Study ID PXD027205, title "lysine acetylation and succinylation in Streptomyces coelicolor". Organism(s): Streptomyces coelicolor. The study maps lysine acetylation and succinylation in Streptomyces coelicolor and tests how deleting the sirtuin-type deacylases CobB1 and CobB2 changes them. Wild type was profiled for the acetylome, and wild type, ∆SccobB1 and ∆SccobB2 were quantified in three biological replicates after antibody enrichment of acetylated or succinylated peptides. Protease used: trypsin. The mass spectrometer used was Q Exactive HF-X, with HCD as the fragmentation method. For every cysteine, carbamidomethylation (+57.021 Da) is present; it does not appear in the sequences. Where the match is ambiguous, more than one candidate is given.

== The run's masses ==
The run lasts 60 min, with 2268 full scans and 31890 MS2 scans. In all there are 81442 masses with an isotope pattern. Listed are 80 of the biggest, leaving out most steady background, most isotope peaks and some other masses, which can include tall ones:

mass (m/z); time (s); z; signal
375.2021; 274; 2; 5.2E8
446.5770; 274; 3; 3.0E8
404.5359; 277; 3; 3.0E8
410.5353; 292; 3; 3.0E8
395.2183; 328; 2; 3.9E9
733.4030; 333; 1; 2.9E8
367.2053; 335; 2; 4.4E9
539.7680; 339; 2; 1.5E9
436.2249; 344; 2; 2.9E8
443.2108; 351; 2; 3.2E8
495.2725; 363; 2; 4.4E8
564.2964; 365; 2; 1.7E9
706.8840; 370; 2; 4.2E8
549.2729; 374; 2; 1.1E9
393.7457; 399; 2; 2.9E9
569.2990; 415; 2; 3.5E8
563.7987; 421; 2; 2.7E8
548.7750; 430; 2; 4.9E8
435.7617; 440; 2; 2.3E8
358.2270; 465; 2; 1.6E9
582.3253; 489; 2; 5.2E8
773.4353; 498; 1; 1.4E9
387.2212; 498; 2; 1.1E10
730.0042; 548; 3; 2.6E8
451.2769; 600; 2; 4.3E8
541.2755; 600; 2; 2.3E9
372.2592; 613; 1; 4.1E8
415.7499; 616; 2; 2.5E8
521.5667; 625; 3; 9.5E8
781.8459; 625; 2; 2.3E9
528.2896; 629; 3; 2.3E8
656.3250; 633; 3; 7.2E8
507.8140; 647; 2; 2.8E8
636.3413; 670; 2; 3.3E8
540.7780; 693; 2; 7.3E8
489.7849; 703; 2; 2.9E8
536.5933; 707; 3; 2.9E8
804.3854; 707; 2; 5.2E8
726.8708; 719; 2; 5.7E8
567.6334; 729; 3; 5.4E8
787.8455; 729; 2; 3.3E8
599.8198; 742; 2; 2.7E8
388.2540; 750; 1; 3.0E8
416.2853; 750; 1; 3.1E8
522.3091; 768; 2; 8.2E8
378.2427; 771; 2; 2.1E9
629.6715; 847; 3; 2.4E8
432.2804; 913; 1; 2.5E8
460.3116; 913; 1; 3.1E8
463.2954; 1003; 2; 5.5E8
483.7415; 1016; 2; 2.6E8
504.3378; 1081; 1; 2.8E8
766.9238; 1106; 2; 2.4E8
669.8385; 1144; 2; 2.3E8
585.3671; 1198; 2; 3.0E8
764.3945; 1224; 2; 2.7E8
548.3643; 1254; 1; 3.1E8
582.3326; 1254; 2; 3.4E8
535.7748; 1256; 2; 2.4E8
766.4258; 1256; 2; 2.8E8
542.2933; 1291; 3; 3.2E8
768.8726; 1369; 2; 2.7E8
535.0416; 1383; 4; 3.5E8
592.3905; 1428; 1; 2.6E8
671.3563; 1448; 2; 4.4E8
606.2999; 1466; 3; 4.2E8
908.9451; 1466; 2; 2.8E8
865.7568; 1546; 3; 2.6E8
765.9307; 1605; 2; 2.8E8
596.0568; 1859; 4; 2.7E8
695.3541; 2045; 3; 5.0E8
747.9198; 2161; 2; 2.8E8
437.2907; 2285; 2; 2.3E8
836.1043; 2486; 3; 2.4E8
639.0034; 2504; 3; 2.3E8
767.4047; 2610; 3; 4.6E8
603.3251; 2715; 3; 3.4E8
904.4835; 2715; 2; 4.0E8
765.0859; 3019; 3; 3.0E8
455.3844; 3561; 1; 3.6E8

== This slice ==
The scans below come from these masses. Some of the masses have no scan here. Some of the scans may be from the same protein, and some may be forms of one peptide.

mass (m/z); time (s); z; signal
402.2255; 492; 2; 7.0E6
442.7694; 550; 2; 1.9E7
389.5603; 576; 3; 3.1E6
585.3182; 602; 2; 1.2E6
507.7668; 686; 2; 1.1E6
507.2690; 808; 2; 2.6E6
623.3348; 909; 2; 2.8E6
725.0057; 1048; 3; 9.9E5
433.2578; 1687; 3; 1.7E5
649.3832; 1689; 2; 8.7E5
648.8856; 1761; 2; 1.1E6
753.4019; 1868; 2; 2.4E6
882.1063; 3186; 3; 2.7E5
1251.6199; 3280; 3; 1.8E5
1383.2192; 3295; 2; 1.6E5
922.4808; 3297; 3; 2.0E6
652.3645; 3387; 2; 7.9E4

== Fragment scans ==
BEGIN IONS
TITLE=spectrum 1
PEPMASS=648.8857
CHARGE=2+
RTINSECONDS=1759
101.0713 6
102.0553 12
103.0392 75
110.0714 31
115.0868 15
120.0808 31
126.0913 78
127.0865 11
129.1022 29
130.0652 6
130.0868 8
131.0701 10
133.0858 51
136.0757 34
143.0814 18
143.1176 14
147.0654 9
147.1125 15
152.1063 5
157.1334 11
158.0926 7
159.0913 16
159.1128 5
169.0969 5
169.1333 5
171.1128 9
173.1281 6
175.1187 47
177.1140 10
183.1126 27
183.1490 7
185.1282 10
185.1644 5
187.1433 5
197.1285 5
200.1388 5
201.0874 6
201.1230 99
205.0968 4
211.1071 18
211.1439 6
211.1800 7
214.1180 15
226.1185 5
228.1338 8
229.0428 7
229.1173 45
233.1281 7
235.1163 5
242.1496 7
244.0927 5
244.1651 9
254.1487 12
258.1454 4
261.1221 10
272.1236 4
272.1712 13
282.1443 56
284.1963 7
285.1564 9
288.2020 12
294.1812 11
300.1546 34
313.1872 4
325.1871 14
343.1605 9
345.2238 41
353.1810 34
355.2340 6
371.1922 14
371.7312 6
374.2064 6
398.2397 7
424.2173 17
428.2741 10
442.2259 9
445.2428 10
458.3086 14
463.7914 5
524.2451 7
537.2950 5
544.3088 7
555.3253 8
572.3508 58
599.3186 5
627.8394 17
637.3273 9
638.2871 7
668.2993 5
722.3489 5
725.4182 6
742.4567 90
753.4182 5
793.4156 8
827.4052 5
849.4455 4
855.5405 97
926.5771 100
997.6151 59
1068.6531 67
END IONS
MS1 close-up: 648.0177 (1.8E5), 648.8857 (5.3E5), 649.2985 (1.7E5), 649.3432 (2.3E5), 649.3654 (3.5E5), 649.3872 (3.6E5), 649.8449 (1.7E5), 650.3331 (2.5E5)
Leading candidate: EVAAALK(ac)NIGIR
Match probability: 99%
Protein: Probable kinase PglW (pglW, O86560)
Annotated peaks:
mz,ion
926.58,y8
201.12,a2
855.54,y7
742.46,y6
126.09,imm. K(ac)-NH3
1068.65,y10
997.62,y9
572.35,y5
282.14,b3-H2O
175.12,y1
229.12,b2
345.22,y3
353.18,b4-H2O
300.15,b3
143.08,int. AA
211.11,b2-H2O
424.22,b5-H2O
214.12,int. AAA
115.09,int. AA-CO
371.19,b4
458.31,y4
143.12,imm. K(ac)
102.06,a1
288.20,y2
157.13,int. AL-CO
428.27,y7^2
185.13,int. AL
171.11,int. VA
442.23,b5
285.16,int. K(ac)N
228.13,int. NI
555.33,y5-NH3
242.15,int. VAA
158.09,y1-NH3
284.20,int. LK(ac)
398.24,int. LK(ac)N
725.42,b7
355.23,int. ALK(ac)
371.73,y6^2
463.79,y8^2
200.14,int. NI-CO
313.19,int. VAAA

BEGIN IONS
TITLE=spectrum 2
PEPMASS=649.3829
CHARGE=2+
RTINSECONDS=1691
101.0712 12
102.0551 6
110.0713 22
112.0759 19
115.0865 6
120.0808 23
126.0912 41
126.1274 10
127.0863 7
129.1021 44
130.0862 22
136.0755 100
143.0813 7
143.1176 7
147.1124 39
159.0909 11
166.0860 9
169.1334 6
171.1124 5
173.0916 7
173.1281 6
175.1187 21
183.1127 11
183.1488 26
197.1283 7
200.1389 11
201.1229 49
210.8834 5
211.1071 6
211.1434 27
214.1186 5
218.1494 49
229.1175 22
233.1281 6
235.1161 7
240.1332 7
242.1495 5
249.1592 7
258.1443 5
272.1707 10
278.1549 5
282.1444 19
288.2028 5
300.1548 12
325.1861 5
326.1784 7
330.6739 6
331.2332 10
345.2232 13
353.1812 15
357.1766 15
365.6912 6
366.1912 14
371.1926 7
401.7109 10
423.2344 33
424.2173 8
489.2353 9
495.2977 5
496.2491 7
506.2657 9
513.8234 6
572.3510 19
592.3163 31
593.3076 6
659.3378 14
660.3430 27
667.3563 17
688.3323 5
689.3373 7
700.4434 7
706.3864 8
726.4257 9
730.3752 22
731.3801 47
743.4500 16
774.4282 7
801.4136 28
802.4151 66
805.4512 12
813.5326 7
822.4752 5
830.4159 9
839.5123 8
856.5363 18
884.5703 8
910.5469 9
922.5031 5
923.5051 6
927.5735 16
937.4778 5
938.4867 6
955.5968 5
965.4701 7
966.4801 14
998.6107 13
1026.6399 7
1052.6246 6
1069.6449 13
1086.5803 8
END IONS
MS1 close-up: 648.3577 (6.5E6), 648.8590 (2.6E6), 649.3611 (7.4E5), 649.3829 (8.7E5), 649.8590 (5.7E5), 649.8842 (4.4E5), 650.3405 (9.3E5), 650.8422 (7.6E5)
Relative to scan 1, the neutral mass is about 0.99 Da heavier. Recurring here: that scan's b2, b3, b4, y1, y2, y3 and y5. Shifted by that mass: that scan's y6 to 743.45, y7 to 856.54, y8 to 927.57, y9 to 998.61, y10 to 1069.64.
Leading candidate: EVAAALK(carb)NIGIR
Match probability: 90%
Protein: Probable kinase PglW (pglW, O86560)
Annotated peaks:
mz,ion
201.12,a2
229.12,b2
175.12,y1
282.14,b3-H2O
572.35,y5
856.54,y7
743.45,y6
927.57,y8
353.18,b4-H2O
345.22,y3
1069.64,y10
998.61,y9
300.15,b3
910.55,y8-NH3
839.51,y7-NH3
424.22,b5-H2O
371.19,b4
1052.62,y10-NH3
102.06,a1
211.11,b2-H2O
242.15,int. VAA
288.20,y2
214.12,int. AAA

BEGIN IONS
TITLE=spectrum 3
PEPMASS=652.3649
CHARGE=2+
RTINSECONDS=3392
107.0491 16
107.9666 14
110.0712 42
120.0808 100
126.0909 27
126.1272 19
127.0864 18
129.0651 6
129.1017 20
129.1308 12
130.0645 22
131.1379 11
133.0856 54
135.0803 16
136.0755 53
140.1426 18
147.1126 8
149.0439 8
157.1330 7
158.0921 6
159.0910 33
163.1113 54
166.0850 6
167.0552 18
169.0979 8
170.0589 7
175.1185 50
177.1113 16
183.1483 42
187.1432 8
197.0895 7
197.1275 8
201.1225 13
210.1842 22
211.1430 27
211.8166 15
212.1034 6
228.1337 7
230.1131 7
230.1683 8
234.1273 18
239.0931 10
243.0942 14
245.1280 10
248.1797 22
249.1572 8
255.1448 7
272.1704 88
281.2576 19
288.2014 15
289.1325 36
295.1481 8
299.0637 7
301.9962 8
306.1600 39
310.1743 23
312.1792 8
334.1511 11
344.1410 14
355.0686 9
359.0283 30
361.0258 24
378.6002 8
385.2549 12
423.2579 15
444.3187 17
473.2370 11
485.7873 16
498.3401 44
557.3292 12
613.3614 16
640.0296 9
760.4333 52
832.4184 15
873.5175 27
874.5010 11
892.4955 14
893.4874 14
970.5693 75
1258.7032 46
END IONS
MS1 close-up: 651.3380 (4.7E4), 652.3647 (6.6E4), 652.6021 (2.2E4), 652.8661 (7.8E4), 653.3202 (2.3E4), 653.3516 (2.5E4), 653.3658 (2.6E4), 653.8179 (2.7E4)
Leading candidate: WFPLFDLPLR
Match probability: 99%
Protein: ECF sigma factor (SCO4895, Q9AK31)
Annotated peaks:
mz,ion
120.08,imm. F
970.57,y8
760.43,y6
175.12,y1
498.34,y4
306.16,a2
159.09,imm. W
873.52,y7
613.36,y5
485.79,y8^2
288.20,y2
385.25,y3
473.24,int. PLFD
334.15,b2
158.09,y1-NH3

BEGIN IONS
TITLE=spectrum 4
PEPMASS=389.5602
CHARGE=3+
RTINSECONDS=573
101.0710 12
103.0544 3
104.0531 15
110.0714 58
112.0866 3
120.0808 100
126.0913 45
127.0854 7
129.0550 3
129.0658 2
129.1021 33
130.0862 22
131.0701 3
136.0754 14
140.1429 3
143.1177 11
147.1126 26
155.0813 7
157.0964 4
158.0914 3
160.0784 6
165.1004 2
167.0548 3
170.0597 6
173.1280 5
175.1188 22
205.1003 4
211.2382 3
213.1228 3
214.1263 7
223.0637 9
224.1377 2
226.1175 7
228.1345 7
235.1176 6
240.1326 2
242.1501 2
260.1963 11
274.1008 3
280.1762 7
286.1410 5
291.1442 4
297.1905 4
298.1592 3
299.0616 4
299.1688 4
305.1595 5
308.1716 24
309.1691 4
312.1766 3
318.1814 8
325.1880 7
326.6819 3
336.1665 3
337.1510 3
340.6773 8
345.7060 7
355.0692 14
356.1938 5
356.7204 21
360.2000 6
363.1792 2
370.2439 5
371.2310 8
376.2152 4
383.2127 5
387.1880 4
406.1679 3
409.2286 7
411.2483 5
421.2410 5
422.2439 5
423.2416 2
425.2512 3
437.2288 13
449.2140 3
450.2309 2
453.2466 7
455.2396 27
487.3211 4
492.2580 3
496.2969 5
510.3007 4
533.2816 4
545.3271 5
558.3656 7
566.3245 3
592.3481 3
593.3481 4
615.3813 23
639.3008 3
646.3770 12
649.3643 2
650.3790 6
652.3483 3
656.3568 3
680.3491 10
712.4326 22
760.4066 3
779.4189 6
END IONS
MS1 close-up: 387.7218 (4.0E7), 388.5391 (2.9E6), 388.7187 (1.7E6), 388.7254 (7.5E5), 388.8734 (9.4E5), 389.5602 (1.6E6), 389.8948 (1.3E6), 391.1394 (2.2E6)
Leading candidate: FK(ac)HPGAVQLK
Match probability: 99%
Protein: Probable kinase PglW (pglW, O86560)
Annotated peaks:
mz,ion
120.08,imm. F
110.07,imm. H
126.09,imm. K(ac)-NH3
129.10,y1-H2O
455.24,b3
147.11,y1
308.17,int. K(ac)H
615.38,y6
130.09,y1-NH3
712.43,y7
356.72,y7^2
437.23,b3-H2O
101.07,imm. Q
260.20,y2
143.12,imm. K(ac)
680.35,b6
340.68,b6^2
371.23,y3-NH3
318.18,b2
127.09,int. PG-CO
228.13,int. VQ
226.12,int. PGA
453.25,int. PGAVQ
558.37,y5
325.19,int. PGAV
280.18,int. K(ac)H-CO
155.08,int. PG
235.12,int. HP
779.42,b7
305.16,b5^2
356.19,int. GAVQ
370.24,y3-H2O
510.30,y9^2
299.17,int. AVQ
487.32,y4
566.32,int. PGAVQL
425.25,y8^2
129.07,int. GA
242.15,int. QL
363.18,int. HPGA

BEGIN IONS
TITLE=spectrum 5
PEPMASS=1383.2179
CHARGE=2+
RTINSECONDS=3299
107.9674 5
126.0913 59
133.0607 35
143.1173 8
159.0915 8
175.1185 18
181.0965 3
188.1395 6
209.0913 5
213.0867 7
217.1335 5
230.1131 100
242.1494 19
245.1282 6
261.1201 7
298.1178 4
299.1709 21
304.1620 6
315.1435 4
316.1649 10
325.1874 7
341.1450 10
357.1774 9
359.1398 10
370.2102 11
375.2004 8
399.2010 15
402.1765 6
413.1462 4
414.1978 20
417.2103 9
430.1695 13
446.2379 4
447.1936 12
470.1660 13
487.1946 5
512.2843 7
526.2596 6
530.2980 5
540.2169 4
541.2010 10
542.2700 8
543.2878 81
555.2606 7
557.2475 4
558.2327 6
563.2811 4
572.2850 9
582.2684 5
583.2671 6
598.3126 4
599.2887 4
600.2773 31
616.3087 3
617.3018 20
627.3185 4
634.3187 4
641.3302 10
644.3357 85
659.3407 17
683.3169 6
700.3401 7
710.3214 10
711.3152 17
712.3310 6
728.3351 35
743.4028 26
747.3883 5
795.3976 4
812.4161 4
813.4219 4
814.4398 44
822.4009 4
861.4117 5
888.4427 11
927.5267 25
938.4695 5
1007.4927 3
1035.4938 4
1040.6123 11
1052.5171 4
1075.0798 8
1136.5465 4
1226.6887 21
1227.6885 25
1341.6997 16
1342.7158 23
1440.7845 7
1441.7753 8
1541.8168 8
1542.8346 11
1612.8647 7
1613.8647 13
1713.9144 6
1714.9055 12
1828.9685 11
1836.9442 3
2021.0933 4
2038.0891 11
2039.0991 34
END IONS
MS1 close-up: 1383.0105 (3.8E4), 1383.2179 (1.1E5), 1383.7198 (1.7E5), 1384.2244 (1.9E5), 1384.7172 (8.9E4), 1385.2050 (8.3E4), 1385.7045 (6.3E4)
Leading candidate: WGDAK(ac)QPLNTATVDWLLAVTPAAER
Match probability: 99%
Protein: Uncharacterized N-acetyltransferase SCO4186 (SCO4186, Q9K4F4)
Annotated peaks:
mz,ion
644.34,y6
543.29,y5
126.09,imm. K(ac)-NH3
814.44,y8
728.34,b6
600.28,b5
743.40,y7
927.53,y9
1227.69,y11 isotope
299.17,int. K(ac)Q
1226.69,y11
414.20,int. GDAK(ac)
242.15,int. AK(ac)
175.12,y1
711.32,b6-NH3
1341.70,y12
430.17,b4
1613.86,y15 isotope
1040.61,y10
370.21,int. AK(ac)Q
2038.09,y19
359.14,b3
710.32,b6-H2O
357.18,int. DAK(ac)
572.29,a5
375.20,y3
1075.08,y20-NH3^2
143.12,imm. K(ac)
159.09,imm. W
1541.82,y14
325.19,int. PLN
1440.78,y13
700.34,a6
1612.86,y15
304.16,y2
526.26,y5-NH3
1713.91,y16
402.18,a4
582.27,b5-H2O
938.47,b8
627.32,y6-NH3
1136.55,b10-NH3
2021.09,y19-NH3
1052.52,b9
1035.49,b9-NH3
446.24,y4

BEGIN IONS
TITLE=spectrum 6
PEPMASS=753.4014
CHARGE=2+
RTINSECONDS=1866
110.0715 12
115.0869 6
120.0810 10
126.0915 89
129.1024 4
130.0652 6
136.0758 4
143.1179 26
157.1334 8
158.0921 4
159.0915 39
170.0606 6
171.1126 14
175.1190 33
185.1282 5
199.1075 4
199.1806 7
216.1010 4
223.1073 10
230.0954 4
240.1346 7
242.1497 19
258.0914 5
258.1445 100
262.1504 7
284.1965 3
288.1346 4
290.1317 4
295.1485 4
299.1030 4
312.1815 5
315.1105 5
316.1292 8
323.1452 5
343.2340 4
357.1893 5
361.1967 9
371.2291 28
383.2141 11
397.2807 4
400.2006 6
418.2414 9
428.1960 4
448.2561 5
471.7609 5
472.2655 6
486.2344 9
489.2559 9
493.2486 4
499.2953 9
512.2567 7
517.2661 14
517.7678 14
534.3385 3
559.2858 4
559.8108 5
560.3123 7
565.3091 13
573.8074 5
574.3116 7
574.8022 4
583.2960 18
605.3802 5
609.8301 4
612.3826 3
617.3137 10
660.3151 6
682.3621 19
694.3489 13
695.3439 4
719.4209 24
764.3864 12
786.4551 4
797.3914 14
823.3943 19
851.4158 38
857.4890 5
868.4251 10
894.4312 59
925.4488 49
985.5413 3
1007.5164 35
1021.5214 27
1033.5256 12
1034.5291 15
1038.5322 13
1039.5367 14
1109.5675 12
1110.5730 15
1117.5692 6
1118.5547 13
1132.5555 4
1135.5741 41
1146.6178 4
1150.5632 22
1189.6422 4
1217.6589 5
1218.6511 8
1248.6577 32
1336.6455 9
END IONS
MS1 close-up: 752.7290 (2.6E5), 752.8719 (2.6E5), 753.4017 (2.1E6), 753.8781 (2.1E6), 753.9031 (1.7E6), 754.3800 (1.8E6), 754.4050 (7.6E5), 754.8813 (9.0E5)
Leading candidate: SK(ac)IQIAEEFGVSR
Match probability: 99%
Protein: Transcriptional regulator (SCO1463, Q9L0Z6)
Annotated peaks:
mz,ion
258.14,b2
126.09,imm. K(ac)-NH3
894.43,y8
1135.57,y10
1007.52,y9
175.12,y1
1248.66,y11
371.23,b3
143.12,imm. K(ac)
823.39,y7
1118.55,y10-NH3
565.31,y5
694.35,y6
120.08,imm. F
418.24,y4
240.13,b2-H2O
262.15,y2
1117.57,y10-H2O
343.23,a3
559.29,y10-H2O^2
158.09,y1-NH3

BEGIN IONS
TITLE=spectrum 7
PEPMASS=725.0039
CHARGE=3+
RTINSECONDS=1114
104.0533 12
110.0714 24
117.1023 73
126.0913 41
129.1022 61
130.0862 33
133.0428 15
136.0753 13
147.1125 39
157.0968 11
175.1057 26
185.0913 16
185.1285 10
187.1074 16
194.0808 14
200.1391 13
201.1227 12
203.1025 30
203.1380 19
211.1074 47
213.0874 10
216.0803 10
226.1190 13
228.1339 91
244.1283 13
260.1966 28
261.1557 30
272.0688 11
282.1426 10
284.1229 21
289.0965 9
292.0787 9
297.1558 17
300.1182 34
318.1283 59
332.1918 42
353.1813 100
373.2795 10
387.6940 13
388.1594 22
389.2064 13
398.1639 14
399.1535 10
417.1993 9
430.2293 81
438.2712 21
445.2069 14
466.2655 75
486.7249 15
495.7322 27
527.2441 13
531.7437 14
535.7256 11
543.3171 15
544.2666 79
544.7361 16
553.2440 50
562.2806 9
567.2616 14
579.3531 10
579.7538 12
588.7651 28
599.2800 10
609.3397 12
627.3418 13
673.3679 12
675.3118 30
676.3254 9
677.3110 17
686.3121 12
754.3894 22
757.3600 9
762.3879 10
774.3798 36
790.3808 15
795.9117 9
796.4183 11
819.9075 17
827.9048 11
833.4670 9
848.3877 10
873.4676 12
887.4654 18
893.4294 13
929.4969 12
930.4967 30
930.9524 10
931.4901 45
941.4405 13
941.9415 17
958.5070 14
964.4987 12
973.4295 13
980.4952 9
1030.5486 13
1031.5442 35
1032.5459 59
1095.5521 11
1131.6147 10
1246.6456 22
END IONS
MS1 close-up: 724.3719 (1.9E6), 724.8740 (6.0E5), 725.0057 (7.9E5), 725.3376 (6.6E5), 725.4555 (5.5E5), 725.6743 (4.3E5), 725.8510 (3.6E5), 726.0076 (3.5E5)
Leading candidate: unidentified

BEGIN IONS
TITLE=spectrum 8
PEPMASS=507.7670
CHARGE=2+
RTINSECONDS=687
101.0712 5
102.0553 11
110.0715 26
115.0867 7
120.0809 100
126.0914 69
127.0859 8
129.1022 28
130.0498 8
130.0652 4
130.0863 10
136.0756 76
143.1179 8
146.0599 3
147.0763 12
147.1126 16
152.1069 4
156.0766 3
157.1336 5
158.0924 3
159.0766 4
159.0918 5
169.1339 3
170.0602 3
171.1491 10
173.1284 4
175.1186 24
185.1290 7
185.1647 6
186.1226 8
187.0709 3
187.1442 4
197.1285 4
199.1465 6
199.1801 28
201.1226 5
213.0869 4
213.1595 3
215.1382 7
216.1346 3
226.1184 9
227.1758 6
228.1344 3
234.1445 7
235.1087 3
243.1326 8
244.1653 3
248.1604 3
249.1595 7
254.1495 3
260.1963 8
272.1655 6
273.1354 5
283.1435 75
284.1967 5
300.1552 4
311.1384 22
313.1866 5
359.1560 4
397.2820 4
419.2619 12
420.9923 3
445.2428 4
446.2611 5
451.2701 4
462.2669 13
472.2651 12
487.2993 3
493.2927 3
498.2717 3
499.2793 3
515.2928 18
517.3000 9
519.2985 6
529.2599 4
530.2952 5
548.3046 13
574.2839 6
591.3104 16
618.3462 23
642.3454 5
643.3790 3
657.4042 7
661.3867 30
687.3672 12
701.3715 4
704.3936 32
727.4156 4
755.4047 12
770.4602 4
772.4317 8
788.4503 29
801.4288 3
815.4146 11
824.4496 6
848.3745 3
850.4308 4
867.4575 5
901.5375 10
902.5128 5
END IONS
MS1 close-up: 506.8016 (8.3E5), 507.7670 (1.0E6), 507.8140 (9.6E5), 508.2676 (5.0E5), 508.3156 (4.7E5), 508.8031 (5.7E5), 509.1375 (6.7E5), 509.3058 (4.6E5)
Leading candidate: FYLEGK(carb)SK
Match probability: 90%
Protein: Transcriptional regulator (SCO1463, Q9L0Z6)
Annotated peaks:
mz,ion
120.08,imm. F
136.08,imm. Y
283.14,a2
704.39,y6
129.10,y1-H2O
311.14,b2
591.31,y5
147.11,y1
462.27,y4
687.37,y6-NH3
102.06,imm. E
130.09,y1-NH3
234.14,y2
574.28,y5-NH3
867.46,y7
445.24,y4-NH3
300.16,int. LEG
850.43,y7-NH3
216.13,y2-H2O

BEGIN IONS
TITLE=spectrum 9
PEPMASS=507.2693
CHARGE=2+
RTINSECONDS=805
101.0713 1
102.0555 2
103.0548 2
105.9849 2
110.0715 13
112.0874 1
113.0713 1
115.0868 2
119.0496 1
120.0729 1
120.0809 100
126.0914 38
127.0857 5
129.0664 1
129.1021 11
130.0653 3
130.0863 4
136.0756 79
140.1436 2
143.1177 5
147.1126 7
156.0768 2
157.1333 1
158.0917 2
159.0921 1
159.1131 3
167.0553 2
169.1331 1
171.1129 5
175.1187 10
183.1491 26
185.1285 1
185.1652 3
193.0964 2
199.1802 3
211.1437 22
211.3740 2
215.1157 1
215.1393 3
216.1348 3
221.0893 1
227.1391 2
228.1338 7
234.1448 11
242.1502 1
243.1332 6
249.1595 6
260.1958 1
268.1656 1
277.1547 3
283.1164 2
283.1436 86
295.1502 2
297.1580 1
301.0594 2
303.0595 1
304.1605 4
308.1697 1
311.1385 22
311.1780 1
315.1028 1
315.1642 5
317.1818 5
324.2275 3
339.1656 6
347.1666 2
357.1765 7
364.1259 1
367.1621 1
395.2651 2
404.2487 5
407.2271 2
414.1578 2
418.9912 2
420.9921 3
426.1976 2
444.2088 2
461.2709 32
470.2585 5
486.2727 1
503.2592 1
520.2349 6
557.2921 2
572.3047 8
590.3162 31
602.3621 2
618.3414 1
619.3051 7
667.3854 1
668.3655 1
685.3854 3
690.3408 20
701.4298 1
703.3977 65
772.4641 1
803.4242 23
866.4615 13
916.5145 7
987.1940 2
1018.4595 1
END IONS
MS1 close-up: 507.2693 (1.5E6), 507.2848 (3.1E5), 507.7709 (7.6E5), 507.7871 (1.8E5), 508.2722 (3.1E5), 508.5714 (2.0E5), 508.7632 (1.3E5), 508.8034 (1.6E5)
Compared with scan 8, the neutral mass is about 1.00 Da lighter. Recurring here: scan 8's b2, y1 and y2. Shifted by that mass: that scan's y4 to 461.27, y5 to 590.32, y6 to 703.40, y7 to 866.46.
Leading candidate: FYLEGK(ac)SK
Match probability: 99%
Protein: Transcriptional regulator (SCO1463, Q9L0Z6)
Annotated peaks:
mz,ion
120.08,imm. F
283.14,a2
136.08,imm. Y
703.40,y6
126.09,imm. K(ac)-NH3
461.27,y4
590.32,y5
311.14,b2
866.46,y7
129.10,y1-H2O
234.14,y2
572.30,y5-H2O
228.13,int. GK(ac)
147.11,y1
357.18,int. EGK(ac)
249.16,int. YL-CO
243.13,int. LE
339.17,int. EGK(ac)-H2O
143.12,imm. K(ac)
315.16,int. GK(ac)S
404.25,y3
470.26,int. LEGK(ac)
130.09,y1-NH3
685.39,y6-H2O
215.14,int. LE-CO
216.13,y2-H2O
277.15,int. YL
102.06,imm. E
444.21,int. EGK(ac)S
297.16,int. GK(ac)S-H2O

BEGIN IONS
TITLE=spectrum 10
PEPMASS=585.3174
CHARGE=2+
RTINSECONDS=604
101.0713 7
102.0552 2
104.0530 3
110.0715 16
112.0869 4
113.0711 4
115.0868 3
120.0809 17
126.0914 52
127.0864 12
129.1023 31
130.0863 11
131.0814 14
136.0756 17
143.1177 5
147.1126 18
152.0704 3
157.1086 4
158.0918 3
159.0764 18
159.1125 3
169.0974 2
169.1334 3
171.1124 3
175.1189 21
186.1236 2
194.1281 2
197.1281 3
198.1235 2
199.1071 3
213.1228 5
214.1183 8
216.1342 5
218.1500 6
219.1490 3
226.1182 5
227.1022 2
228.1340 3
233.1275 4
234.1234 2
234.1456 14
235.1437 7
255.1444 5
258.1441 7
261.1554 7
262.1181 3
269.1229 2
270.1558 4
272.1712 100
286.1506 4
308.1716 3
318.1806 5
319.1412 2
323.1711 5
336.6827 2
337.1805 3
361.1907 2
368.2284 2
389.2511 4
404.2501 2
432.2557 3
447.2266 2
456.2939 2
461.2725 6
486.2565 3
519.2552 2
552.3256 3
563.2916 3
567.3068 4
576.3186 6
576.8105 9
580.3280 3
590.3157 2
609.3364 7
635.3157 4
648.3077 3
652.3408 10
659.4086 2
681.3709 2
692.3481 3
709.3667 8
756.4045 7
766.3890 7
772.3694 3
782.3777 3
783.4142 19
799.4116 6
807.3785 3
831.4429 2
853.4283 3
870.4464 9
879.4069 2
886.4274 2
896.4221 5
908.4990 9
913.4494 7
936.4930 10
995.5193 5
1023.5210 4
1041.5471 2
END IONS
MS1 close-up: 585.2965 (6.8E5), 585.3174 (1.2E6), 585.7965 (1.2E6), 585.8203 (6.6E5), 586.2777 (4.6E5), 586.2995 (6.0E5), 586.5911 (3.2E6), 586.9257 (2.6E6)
Compared with scan 9, the neutral mass is about 156.10 Da heavier. Recurring here: that scan's y1, y2, y3, y4 and y5.
Leading candidate: RFYLEGK(ac)SK
Match probability: 99%
Protein: Transcriptional regulator (SCO1463, Q9L0Z6)
Annotated peaks:
mz,ion
126.09,imm. K(ac)-NH3
129.10,y1-H2O
147.11,y1
120.08,imm. F
136.08,imm. Y
234.15,y2
130.09,y1-NH3
936.49,b7
576.81,p-NH3^2
908.50,a7
709.37,b5
766.39,b6
576.32,p-H2O^2
461.27,y4
995.52,y8-H2O
216.13,y2-H2O
143.12,imm. K(ac)
1023.52,b8
112.09,imm. R-NH3
692.35,b5-NH3
580.33,b4
563.29,b4-NH3
552.33,a4
681.37,a5
404.25,y3
590.32,y5
102.06,imm. E

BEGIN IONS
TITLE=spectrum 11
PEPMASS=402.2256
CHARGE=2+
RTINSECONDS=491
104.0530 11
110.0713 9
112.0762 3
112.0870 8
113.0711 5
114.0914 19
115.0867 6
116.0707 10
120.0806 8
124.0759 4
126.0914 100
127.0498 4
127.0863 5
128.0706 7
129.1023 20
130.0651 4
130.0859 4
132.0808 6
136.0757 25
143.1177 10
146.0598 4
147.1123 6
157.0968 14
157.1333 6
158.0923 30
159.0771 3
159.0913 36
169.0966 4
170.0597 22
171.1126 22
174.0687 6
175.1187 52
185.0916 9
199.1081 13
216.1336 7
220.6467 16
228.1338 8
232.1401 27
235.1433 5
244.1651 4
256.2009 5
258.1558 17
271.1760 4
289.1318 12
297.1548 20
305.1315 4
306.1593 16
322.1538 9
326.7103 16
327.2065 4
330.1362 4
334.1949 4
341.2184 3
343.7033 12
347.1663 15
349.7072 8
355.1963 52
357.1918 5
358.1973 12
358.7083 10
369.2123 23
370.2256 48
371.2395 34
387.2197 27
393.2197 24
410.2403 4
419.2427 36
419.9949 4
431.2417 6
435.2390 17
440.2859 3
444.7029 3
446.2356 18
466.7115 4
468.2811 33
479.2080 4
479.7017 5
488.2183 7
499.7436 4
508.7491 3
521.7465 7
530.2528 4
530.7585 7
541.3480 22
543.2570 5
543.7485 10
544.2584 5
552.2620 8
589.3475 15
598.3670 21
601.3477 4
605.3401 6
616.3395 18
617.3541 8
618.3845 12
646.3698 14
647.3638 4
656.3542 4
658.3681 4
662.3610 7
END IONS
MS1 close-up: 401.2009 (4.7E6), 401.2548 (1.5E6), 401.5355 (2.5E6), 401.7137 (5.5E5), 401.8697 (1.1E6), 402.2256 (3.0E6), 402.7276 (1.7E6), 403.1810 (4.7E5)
Leading candidate: unknown

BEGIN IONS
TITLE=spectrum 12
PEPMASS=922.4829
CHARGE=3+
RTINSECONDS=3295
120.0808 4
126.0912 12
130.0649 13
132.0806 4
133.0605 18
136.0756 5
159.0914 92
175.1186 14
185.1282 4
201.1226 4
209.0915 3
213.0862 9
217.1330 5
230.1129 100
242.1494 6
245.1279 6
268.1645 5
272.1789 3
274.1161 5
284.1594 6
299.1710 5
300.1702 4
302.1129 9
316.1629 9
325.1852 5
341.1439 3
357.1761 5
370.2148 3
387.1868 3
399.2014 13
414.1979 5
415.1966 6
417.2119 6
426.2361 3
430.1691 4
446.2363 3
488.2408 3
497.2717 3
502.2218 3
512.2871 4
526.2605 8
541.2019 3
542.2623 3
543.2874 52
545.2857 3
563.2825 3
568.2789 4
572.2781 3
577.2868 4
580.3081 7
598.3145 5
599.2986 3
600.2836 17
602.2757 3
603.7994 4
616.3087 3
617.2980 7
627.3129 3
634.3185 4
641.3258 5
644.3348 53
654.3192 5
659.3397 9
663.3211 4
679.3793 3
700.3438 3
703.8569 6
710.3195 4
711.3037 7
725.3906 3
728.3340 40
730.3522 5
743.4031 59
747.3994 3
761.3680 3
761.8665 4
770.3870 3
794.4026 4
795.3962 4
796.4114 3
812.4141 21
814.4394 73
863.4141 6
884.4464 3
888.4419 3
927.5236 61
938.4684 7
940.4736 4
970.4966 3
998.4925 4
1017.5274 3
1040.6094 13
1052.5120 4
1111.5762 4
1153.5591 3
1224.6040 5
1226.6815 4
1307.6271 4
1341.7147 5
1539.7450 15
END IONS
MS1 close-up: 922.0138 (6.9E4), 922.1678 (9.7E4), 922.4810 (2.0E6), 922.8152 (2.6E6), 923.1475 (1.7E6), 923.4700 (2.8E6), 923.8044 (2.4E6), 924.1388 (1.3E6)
The same neutral mass as scan 5, at another charge and at about the same time. The peaks in common include scan 5's y5, y6, y7, y8, y9, y10, y11 and y12.
Leading candidate: WGDAK(ac)QPLNTATVDWLLAVTPAAER
Match probability: 80%
Competing matches: (ac)-WGDAKQPLNTATVDWLLAVTPAAER 15%
The site of the modification is ambiguous.
Protein: Uncharacterized N-acetyltransferase SCO4186 (SCO4186, Q9K4F4)
Annotated peaks (top candidate):
mz,ion
159.09,imm. W
814.44,y8
927.52,y9
743.40,y7
644.33,y6
543.29,y5
728.33,b6
600.28,b5
1539.75,b14
175.12,y1
1040.61,y10
126.09,imm. K(ac)-NH3
302.11,int. DW
526.26,y5-NH3
938.47,b8
711.30,b6-NH3
863.41,b15^2
703.86,b13-H2O^2
242.15,int. AK(ac)
415.20,int. DWL
654.32,b12-H2O^2
274.12,int. DW-CO
1341.71,y12
325.19,int. PLN
299.17,int. K(ac)Q
598.31,int. PLNTAT
357.18,int. DAK(ac)
414.20,int. GDAK(ac)
1224.60,b11
1052.51,b9
710.32,b6-H2O
568.28,b10-H2O^2
185.13,int. LA
577.29,b10^2
761.87,b14-NH3^2
1307.63,b12-H2O
300.17,int. WL
201.12,int. TV
1226.68,y11
430.17,b4
663.32,b12^2
603.80,b11-H2O^2
761.37,b14-H2O^2
497.27,int. PLNTA
426.24,int. PLNT
387.19,int. ATVD
627.31,y6-NH3
1153.56,b10
572.28,a5
446.24,y4
725.39,y7-H2O
700.34,a6

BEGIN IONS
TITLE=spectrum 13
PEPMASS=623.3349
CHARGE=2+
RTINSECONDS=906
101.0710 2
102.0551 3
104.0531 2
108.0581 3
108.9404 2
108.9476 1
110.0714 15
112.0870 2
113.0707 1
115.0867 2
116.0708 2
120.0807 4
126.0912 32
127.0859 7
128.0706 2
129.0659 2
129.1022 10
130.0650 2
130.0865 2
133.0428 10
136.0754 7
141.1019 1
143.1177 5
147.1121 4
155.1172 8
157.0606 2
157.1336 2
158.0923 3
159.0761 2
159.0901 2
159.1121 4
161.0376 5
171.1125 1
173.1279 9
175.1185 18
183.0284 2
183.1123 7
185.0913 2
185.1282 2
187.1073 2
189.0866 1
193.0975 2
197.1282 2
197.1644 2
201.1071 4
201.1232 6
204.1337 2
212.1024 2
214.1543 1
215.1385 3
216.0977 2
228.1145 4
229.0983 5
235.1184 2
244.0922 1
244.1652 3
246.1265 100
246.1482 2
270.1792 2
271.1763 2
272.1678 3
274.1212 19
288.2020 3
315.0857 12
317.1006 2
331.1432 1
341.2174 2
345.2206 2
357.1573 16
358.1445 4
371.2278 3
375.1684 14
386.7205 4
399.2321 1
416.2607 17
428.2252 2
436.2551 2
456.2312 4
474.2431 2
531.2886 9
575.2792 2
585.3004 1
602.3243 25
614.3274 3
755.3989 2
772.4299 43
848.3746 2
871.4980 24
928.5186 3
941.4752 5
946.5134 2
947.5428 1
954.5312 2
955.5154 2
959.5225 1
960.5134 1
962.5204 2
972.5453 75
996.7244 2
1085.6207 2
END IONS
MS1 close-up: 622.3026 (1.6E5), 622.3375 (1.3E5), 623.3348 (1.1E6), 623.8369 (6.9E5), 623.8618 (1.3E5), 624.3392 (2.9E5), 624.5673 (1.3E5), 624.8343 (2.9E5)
Leading candidate: CITVK(ac)ADQLR
Match probability: 99%
Protein: Transcriptional regulator (SCO1463, Q9L0Z6)
Annotated peaks:
mz,ion
246.13,a2
972.55,y8
772.43,y6
126.09,imm. K(ac)-NH3
602.32,y5
871.50,y7
274.12,b2
175.12,y1
416.26,y3
357.16,b3-H2O
375.17,b3
133.04,a1
173.13,int. TV-CO
531.29,y4
183.11,int. TV-H2O
201.12,int. TV
143.12,imm. K(ac)
386.72,y6^2
456.23,b4-H2O
371.23,int. TVK(ac)
614.33,p-H2O^2
158.09,y1-NH3
215.14,int. IT
288.20,y2
341.22,int. VK(ac)A
112.09,imm. R-NH3
270.18,int. VK(ac)
954.53,y8-H2O
101.07,imm. Q
436.26,y7^2
1085.62,y9
216.10,int. DQ-CO
755.40,y6-NH3
271.18,y2-NH3
197.13,int. IT-H2O
955.52,y8-NH3
244.09,int. DQ
585.30,y5-NH3
399.23,y3-NH3

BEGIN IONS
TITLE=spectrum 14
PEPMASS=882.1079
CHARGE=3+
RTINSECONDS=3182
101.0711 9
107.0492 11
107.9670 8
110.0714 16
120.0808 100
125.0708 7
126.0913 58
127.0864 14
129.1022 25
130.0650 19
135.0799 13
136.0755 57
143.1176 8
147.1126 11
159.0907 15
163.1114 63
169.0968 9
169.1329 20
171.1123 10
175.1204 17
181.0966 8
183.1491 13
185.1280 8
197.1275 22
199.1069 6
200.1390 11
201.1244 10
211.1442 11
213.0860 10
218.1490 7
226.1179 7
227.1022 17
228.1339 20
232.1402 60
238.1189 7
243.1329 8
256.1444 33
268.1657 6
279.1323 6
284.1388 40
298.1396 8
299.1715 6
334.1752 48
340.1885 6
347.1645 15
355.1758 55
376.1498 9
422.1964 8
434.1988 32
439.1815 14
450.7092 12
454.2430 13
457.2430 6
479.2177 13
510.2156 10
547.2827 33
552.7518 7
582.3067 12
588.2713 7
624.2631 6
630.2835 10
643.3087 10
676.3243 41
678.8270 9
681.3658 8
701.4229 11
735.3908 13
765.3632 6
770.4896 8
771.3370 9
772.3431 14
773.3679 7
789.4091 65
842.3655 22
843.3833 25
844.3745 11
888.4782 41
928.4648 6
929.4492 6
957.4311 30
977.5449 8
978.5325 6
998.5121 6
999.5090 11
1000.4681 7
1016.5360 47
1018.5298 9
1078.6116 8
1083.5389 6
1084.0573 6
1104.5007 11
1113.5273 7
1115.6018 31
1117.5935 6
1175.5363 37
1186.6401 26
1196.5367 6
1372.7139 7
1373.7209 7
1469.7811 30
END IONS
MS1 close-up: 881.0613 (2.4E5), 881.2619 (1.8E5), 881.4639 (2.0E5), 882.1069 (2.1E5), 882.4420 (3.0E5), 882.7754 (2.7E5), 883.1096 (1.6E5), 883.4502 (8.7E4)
Leading candidate: YK(ac)PDPEAGGFAPWAVQVLEISDGR
Match probability: 98%
Protein: ECF sigma factor (SCO4895, Q9AK31)
Annotated peaks:
mz,ion
120.08,imm. F
789.41,y7
232.14,y2
126.09,imm. K(ac)-NH3
136.08,imm. Y
355.18,int. APW
334.18,b2
1016.54,y9
888.48,y8
676.32,y6
284.14,int. PW
1175.54,b11
547.28,y5
256.14,int. PW-CO
434.20,y4
1115.60,y10
957.43,b9
1469.78,y13
1186.64,y11
843.38,b7
228.13,int. VQ
227.10,int. PE
175.12,y1
347.16,y3
159.09,imm. W
772.34,b6
439.18,int. PDPE
735.39,y13^2
454.24,int. PWAV
479.22,b9^2
582.31,int. PWAVQ
450.71,b8^2
1104.50,b10
200.14,int. VQ-CO
999.51,y9-NH3
201.12,int. IS
171.11,int. AV
213.09,int. PD
643.31,b5
510.22,int. PDPEA
101.07,imm. Q
169.10,int. AP
422.20,b7^2
298.14,int. PEA
243.13,int. LE
143.12,imm. K(ac)
552.75,b10^2
1373.72,y12 isotope
1372.71,y12
588.27,b11^2
299.17,int. AVQ
765.36,b14^2
268.17,int. K(ac)P
199.11,int. PE-CO

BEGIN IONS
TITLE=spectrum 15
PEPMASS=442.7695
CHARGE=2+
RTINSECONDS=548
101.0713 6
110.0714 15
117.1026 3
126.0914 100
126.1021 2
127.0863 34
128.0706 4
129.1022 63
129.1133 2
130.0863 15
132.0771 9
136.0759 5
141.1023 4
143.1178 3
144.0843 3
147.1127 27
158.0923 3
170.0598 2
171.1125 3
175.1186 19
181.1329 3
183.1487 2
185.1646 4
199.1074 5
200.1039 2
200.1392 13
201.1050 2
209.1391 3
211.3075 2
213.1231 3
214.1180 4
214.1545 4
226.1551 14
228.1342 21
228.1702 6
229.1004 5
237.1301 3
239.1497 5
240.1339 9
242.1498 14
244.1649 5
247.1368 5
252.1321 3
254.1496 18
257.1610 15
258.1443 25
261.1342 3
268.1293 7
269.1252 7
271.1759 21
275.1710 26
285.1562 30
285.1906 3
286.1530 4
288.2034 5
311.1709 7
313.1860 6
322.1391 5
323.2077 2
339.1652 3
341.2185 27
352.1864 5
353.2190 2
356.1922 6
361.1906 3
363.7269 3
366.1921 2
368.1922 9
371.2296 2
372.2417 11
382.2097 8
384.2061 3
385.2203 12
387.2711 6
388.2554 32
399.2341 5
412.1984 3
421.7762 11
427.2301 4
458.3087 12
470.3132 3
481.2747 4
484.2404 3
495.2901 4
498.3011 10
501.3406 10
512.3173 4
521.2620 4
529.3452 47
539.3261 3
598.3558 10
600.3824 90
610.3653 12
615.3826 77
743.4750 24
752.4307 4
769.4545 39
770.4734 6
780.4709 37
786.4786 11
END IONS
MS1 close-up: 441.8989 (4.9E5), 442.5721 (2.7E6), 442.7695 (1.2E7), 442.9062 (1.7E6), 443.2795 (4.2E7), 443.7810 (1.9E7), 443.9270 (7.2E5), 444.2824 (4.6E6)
Leading candidate: NK(ac)AAAVLR
Match probability: 99%
Protein: Anthranilate synthase component 1 (trpE, Q9S2U2)
Annotated peaks:
mz,ion
126.09,imm. K(ac)-NH3
600.38,y6
529.35,y5
285.16,b2
271.18,y2-NH3
175.12,y1
257.16,a2
242.15,int. AAV
458.31,y4
268.13,b2-NH3
356.19,b3
387.27,y3
313.19,int. K(ac)AA
288.20,y2
399.23,a4
214.12,b4^2
512.32,y5-NH3
427.23,b4
339.17,b3-NH3
158.09,y1-NH3
143.12,imm. K(ac)
129.11,imm. R

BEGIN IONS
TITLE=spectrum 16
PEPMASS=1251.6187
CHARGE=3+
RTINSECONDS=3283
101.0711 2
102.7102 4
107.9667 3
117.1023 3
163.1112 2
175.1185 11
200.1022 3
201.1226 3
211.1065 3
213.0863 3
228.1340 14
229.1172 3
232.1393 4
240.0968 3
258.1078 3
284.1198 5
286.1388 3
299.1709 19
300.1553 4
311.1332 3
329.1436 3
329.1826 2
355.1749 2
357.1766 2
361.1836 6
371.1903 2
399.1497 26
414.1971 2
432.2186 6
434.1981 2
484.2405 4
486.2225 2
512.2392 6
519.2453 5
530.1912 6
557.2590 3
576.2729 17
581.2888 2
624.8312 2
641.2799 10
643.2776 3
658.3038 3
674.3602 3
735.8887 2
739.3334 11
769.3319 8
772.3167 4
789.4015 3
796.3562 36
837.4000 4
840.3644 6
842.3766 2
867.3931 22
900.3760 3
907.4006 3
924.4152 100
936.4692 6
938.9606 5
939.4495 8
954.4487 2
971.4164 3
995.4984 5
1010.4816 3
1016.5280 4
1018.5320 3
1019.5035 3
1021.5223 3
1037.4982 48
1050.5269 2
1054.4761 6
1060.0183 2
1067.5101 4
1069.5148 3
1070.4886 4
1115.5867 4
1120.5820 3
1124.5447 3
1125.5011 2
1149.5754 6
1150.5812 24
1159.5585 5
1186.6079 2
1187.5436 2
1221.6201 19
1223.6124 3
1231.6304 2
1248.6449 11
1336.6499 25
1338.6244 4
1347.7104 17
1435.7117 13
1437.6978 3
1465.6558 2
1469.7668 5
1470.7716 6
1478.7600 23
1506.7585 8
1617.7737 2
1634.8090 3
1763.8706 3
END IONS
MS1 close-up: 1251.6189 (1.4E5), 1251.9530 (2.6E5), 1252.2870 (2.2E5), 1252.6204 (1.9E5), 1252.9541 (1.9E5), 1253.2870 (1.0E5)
Leading candidate: VEAN(deam)GLPAFAHYK(ac)PDPEAGGFAPWAVQVLEISDGR via the M+1 peak
Match probability: 55%
Competing matches: something unlisted 45%
Protein: ECF sigma factor (SCO4895, Q9AK31), if the peptide is right
Annotated peaks:
mz,ion
175.12,y1
1470.77,y13 isotope
1469.77,y13
232.14,y2
300.16,b3
1016.53,y9
1115.59,y10
211.11,b2-H2O
789.40,y7
658.30,y6-H2O
229.12,b2
201.12,a2
954.45,b10-NH3
101.07,imm. Q
434.20,y4

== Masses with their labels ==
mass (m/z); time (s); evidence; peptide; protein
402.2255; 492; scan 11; not assigned; -
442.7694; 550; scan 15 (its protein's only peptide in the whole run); NK(ac)AAAVLR; trpE (rests on one peptide)
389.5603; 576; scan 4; FK(ac)HPGAVQLK; pglW
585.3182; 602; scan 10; RFYLEGK(ac)SK; Transcriptional regulator (Q9L0Z6)
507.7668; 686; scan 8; FYLEGK(carb)SK; Transcriptional regulator (Q9L0Z6)
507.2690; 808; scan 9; FYLEGK(ac)SK; Transcriptional regulator (Q9L0Z6)
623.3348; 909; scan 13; CITVK(ac)ADQLR; Transcriptional regulator (Q9L0Z6)
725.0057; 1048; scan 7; not assigned; -
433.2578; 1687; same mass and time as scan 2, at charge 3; EVAAALK(carb)NIGIR; pglW
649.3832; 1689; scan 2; EVAAALK(carb)NIGIR; pglW
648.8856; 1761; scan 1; EVAAALK(ac)NIGIR; pglW
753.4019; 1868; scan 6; SK(ac)IQIAEEFGVSR; Transcriptional regulator (Q9L0Z6)
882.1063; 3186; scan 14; YK(ac)PDPEAGGFAPWAVQVLEISDGR; ECF sigma factor (Q9AK31)
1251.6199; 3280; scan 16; VEAN(deam)GLPAFAHYK(ac)PDPEAGGFAPWAVQVLEISDGR via the M+1 peak (uncertain); ECF sigma factor (Q9AK31), if the peptide is right
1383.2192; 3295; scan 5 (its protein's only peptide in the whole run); WGDAK(ac)QPLNTATVDWLLAVTPAAER; SCO4186 (rests on one peptide)
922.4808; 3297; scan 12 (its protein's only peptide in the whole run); WGDAK(ac)QPLNTATVDWLLAVTPAAER (site uncertain); SCO4186 (rests on one peptide)
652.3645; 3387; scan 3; WFPLFDLPLR; ECF sigma factor (Q9AK31)

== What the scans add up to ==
- Scans 1, 2 and 4: 2 peptides of Probable kinase PglW (pglW, O86560). These scans cover residues 172-183 and 254-263 of its 1557 residues.
- Scans 3 and 14: 2 peptides of ECF sigma factor (SCO4895, Q9AK31). These scans cover residues 280-303 and 316-325 of its 334 residues. Scan 16 may belong here too.
- Scans 6, 8, 9, 10 and 13: 4 peptides of Transcriptional regulator (SCO1463, Q9L0Z6). These scans cover residues 48-67 and 292-301 of its 360 residues.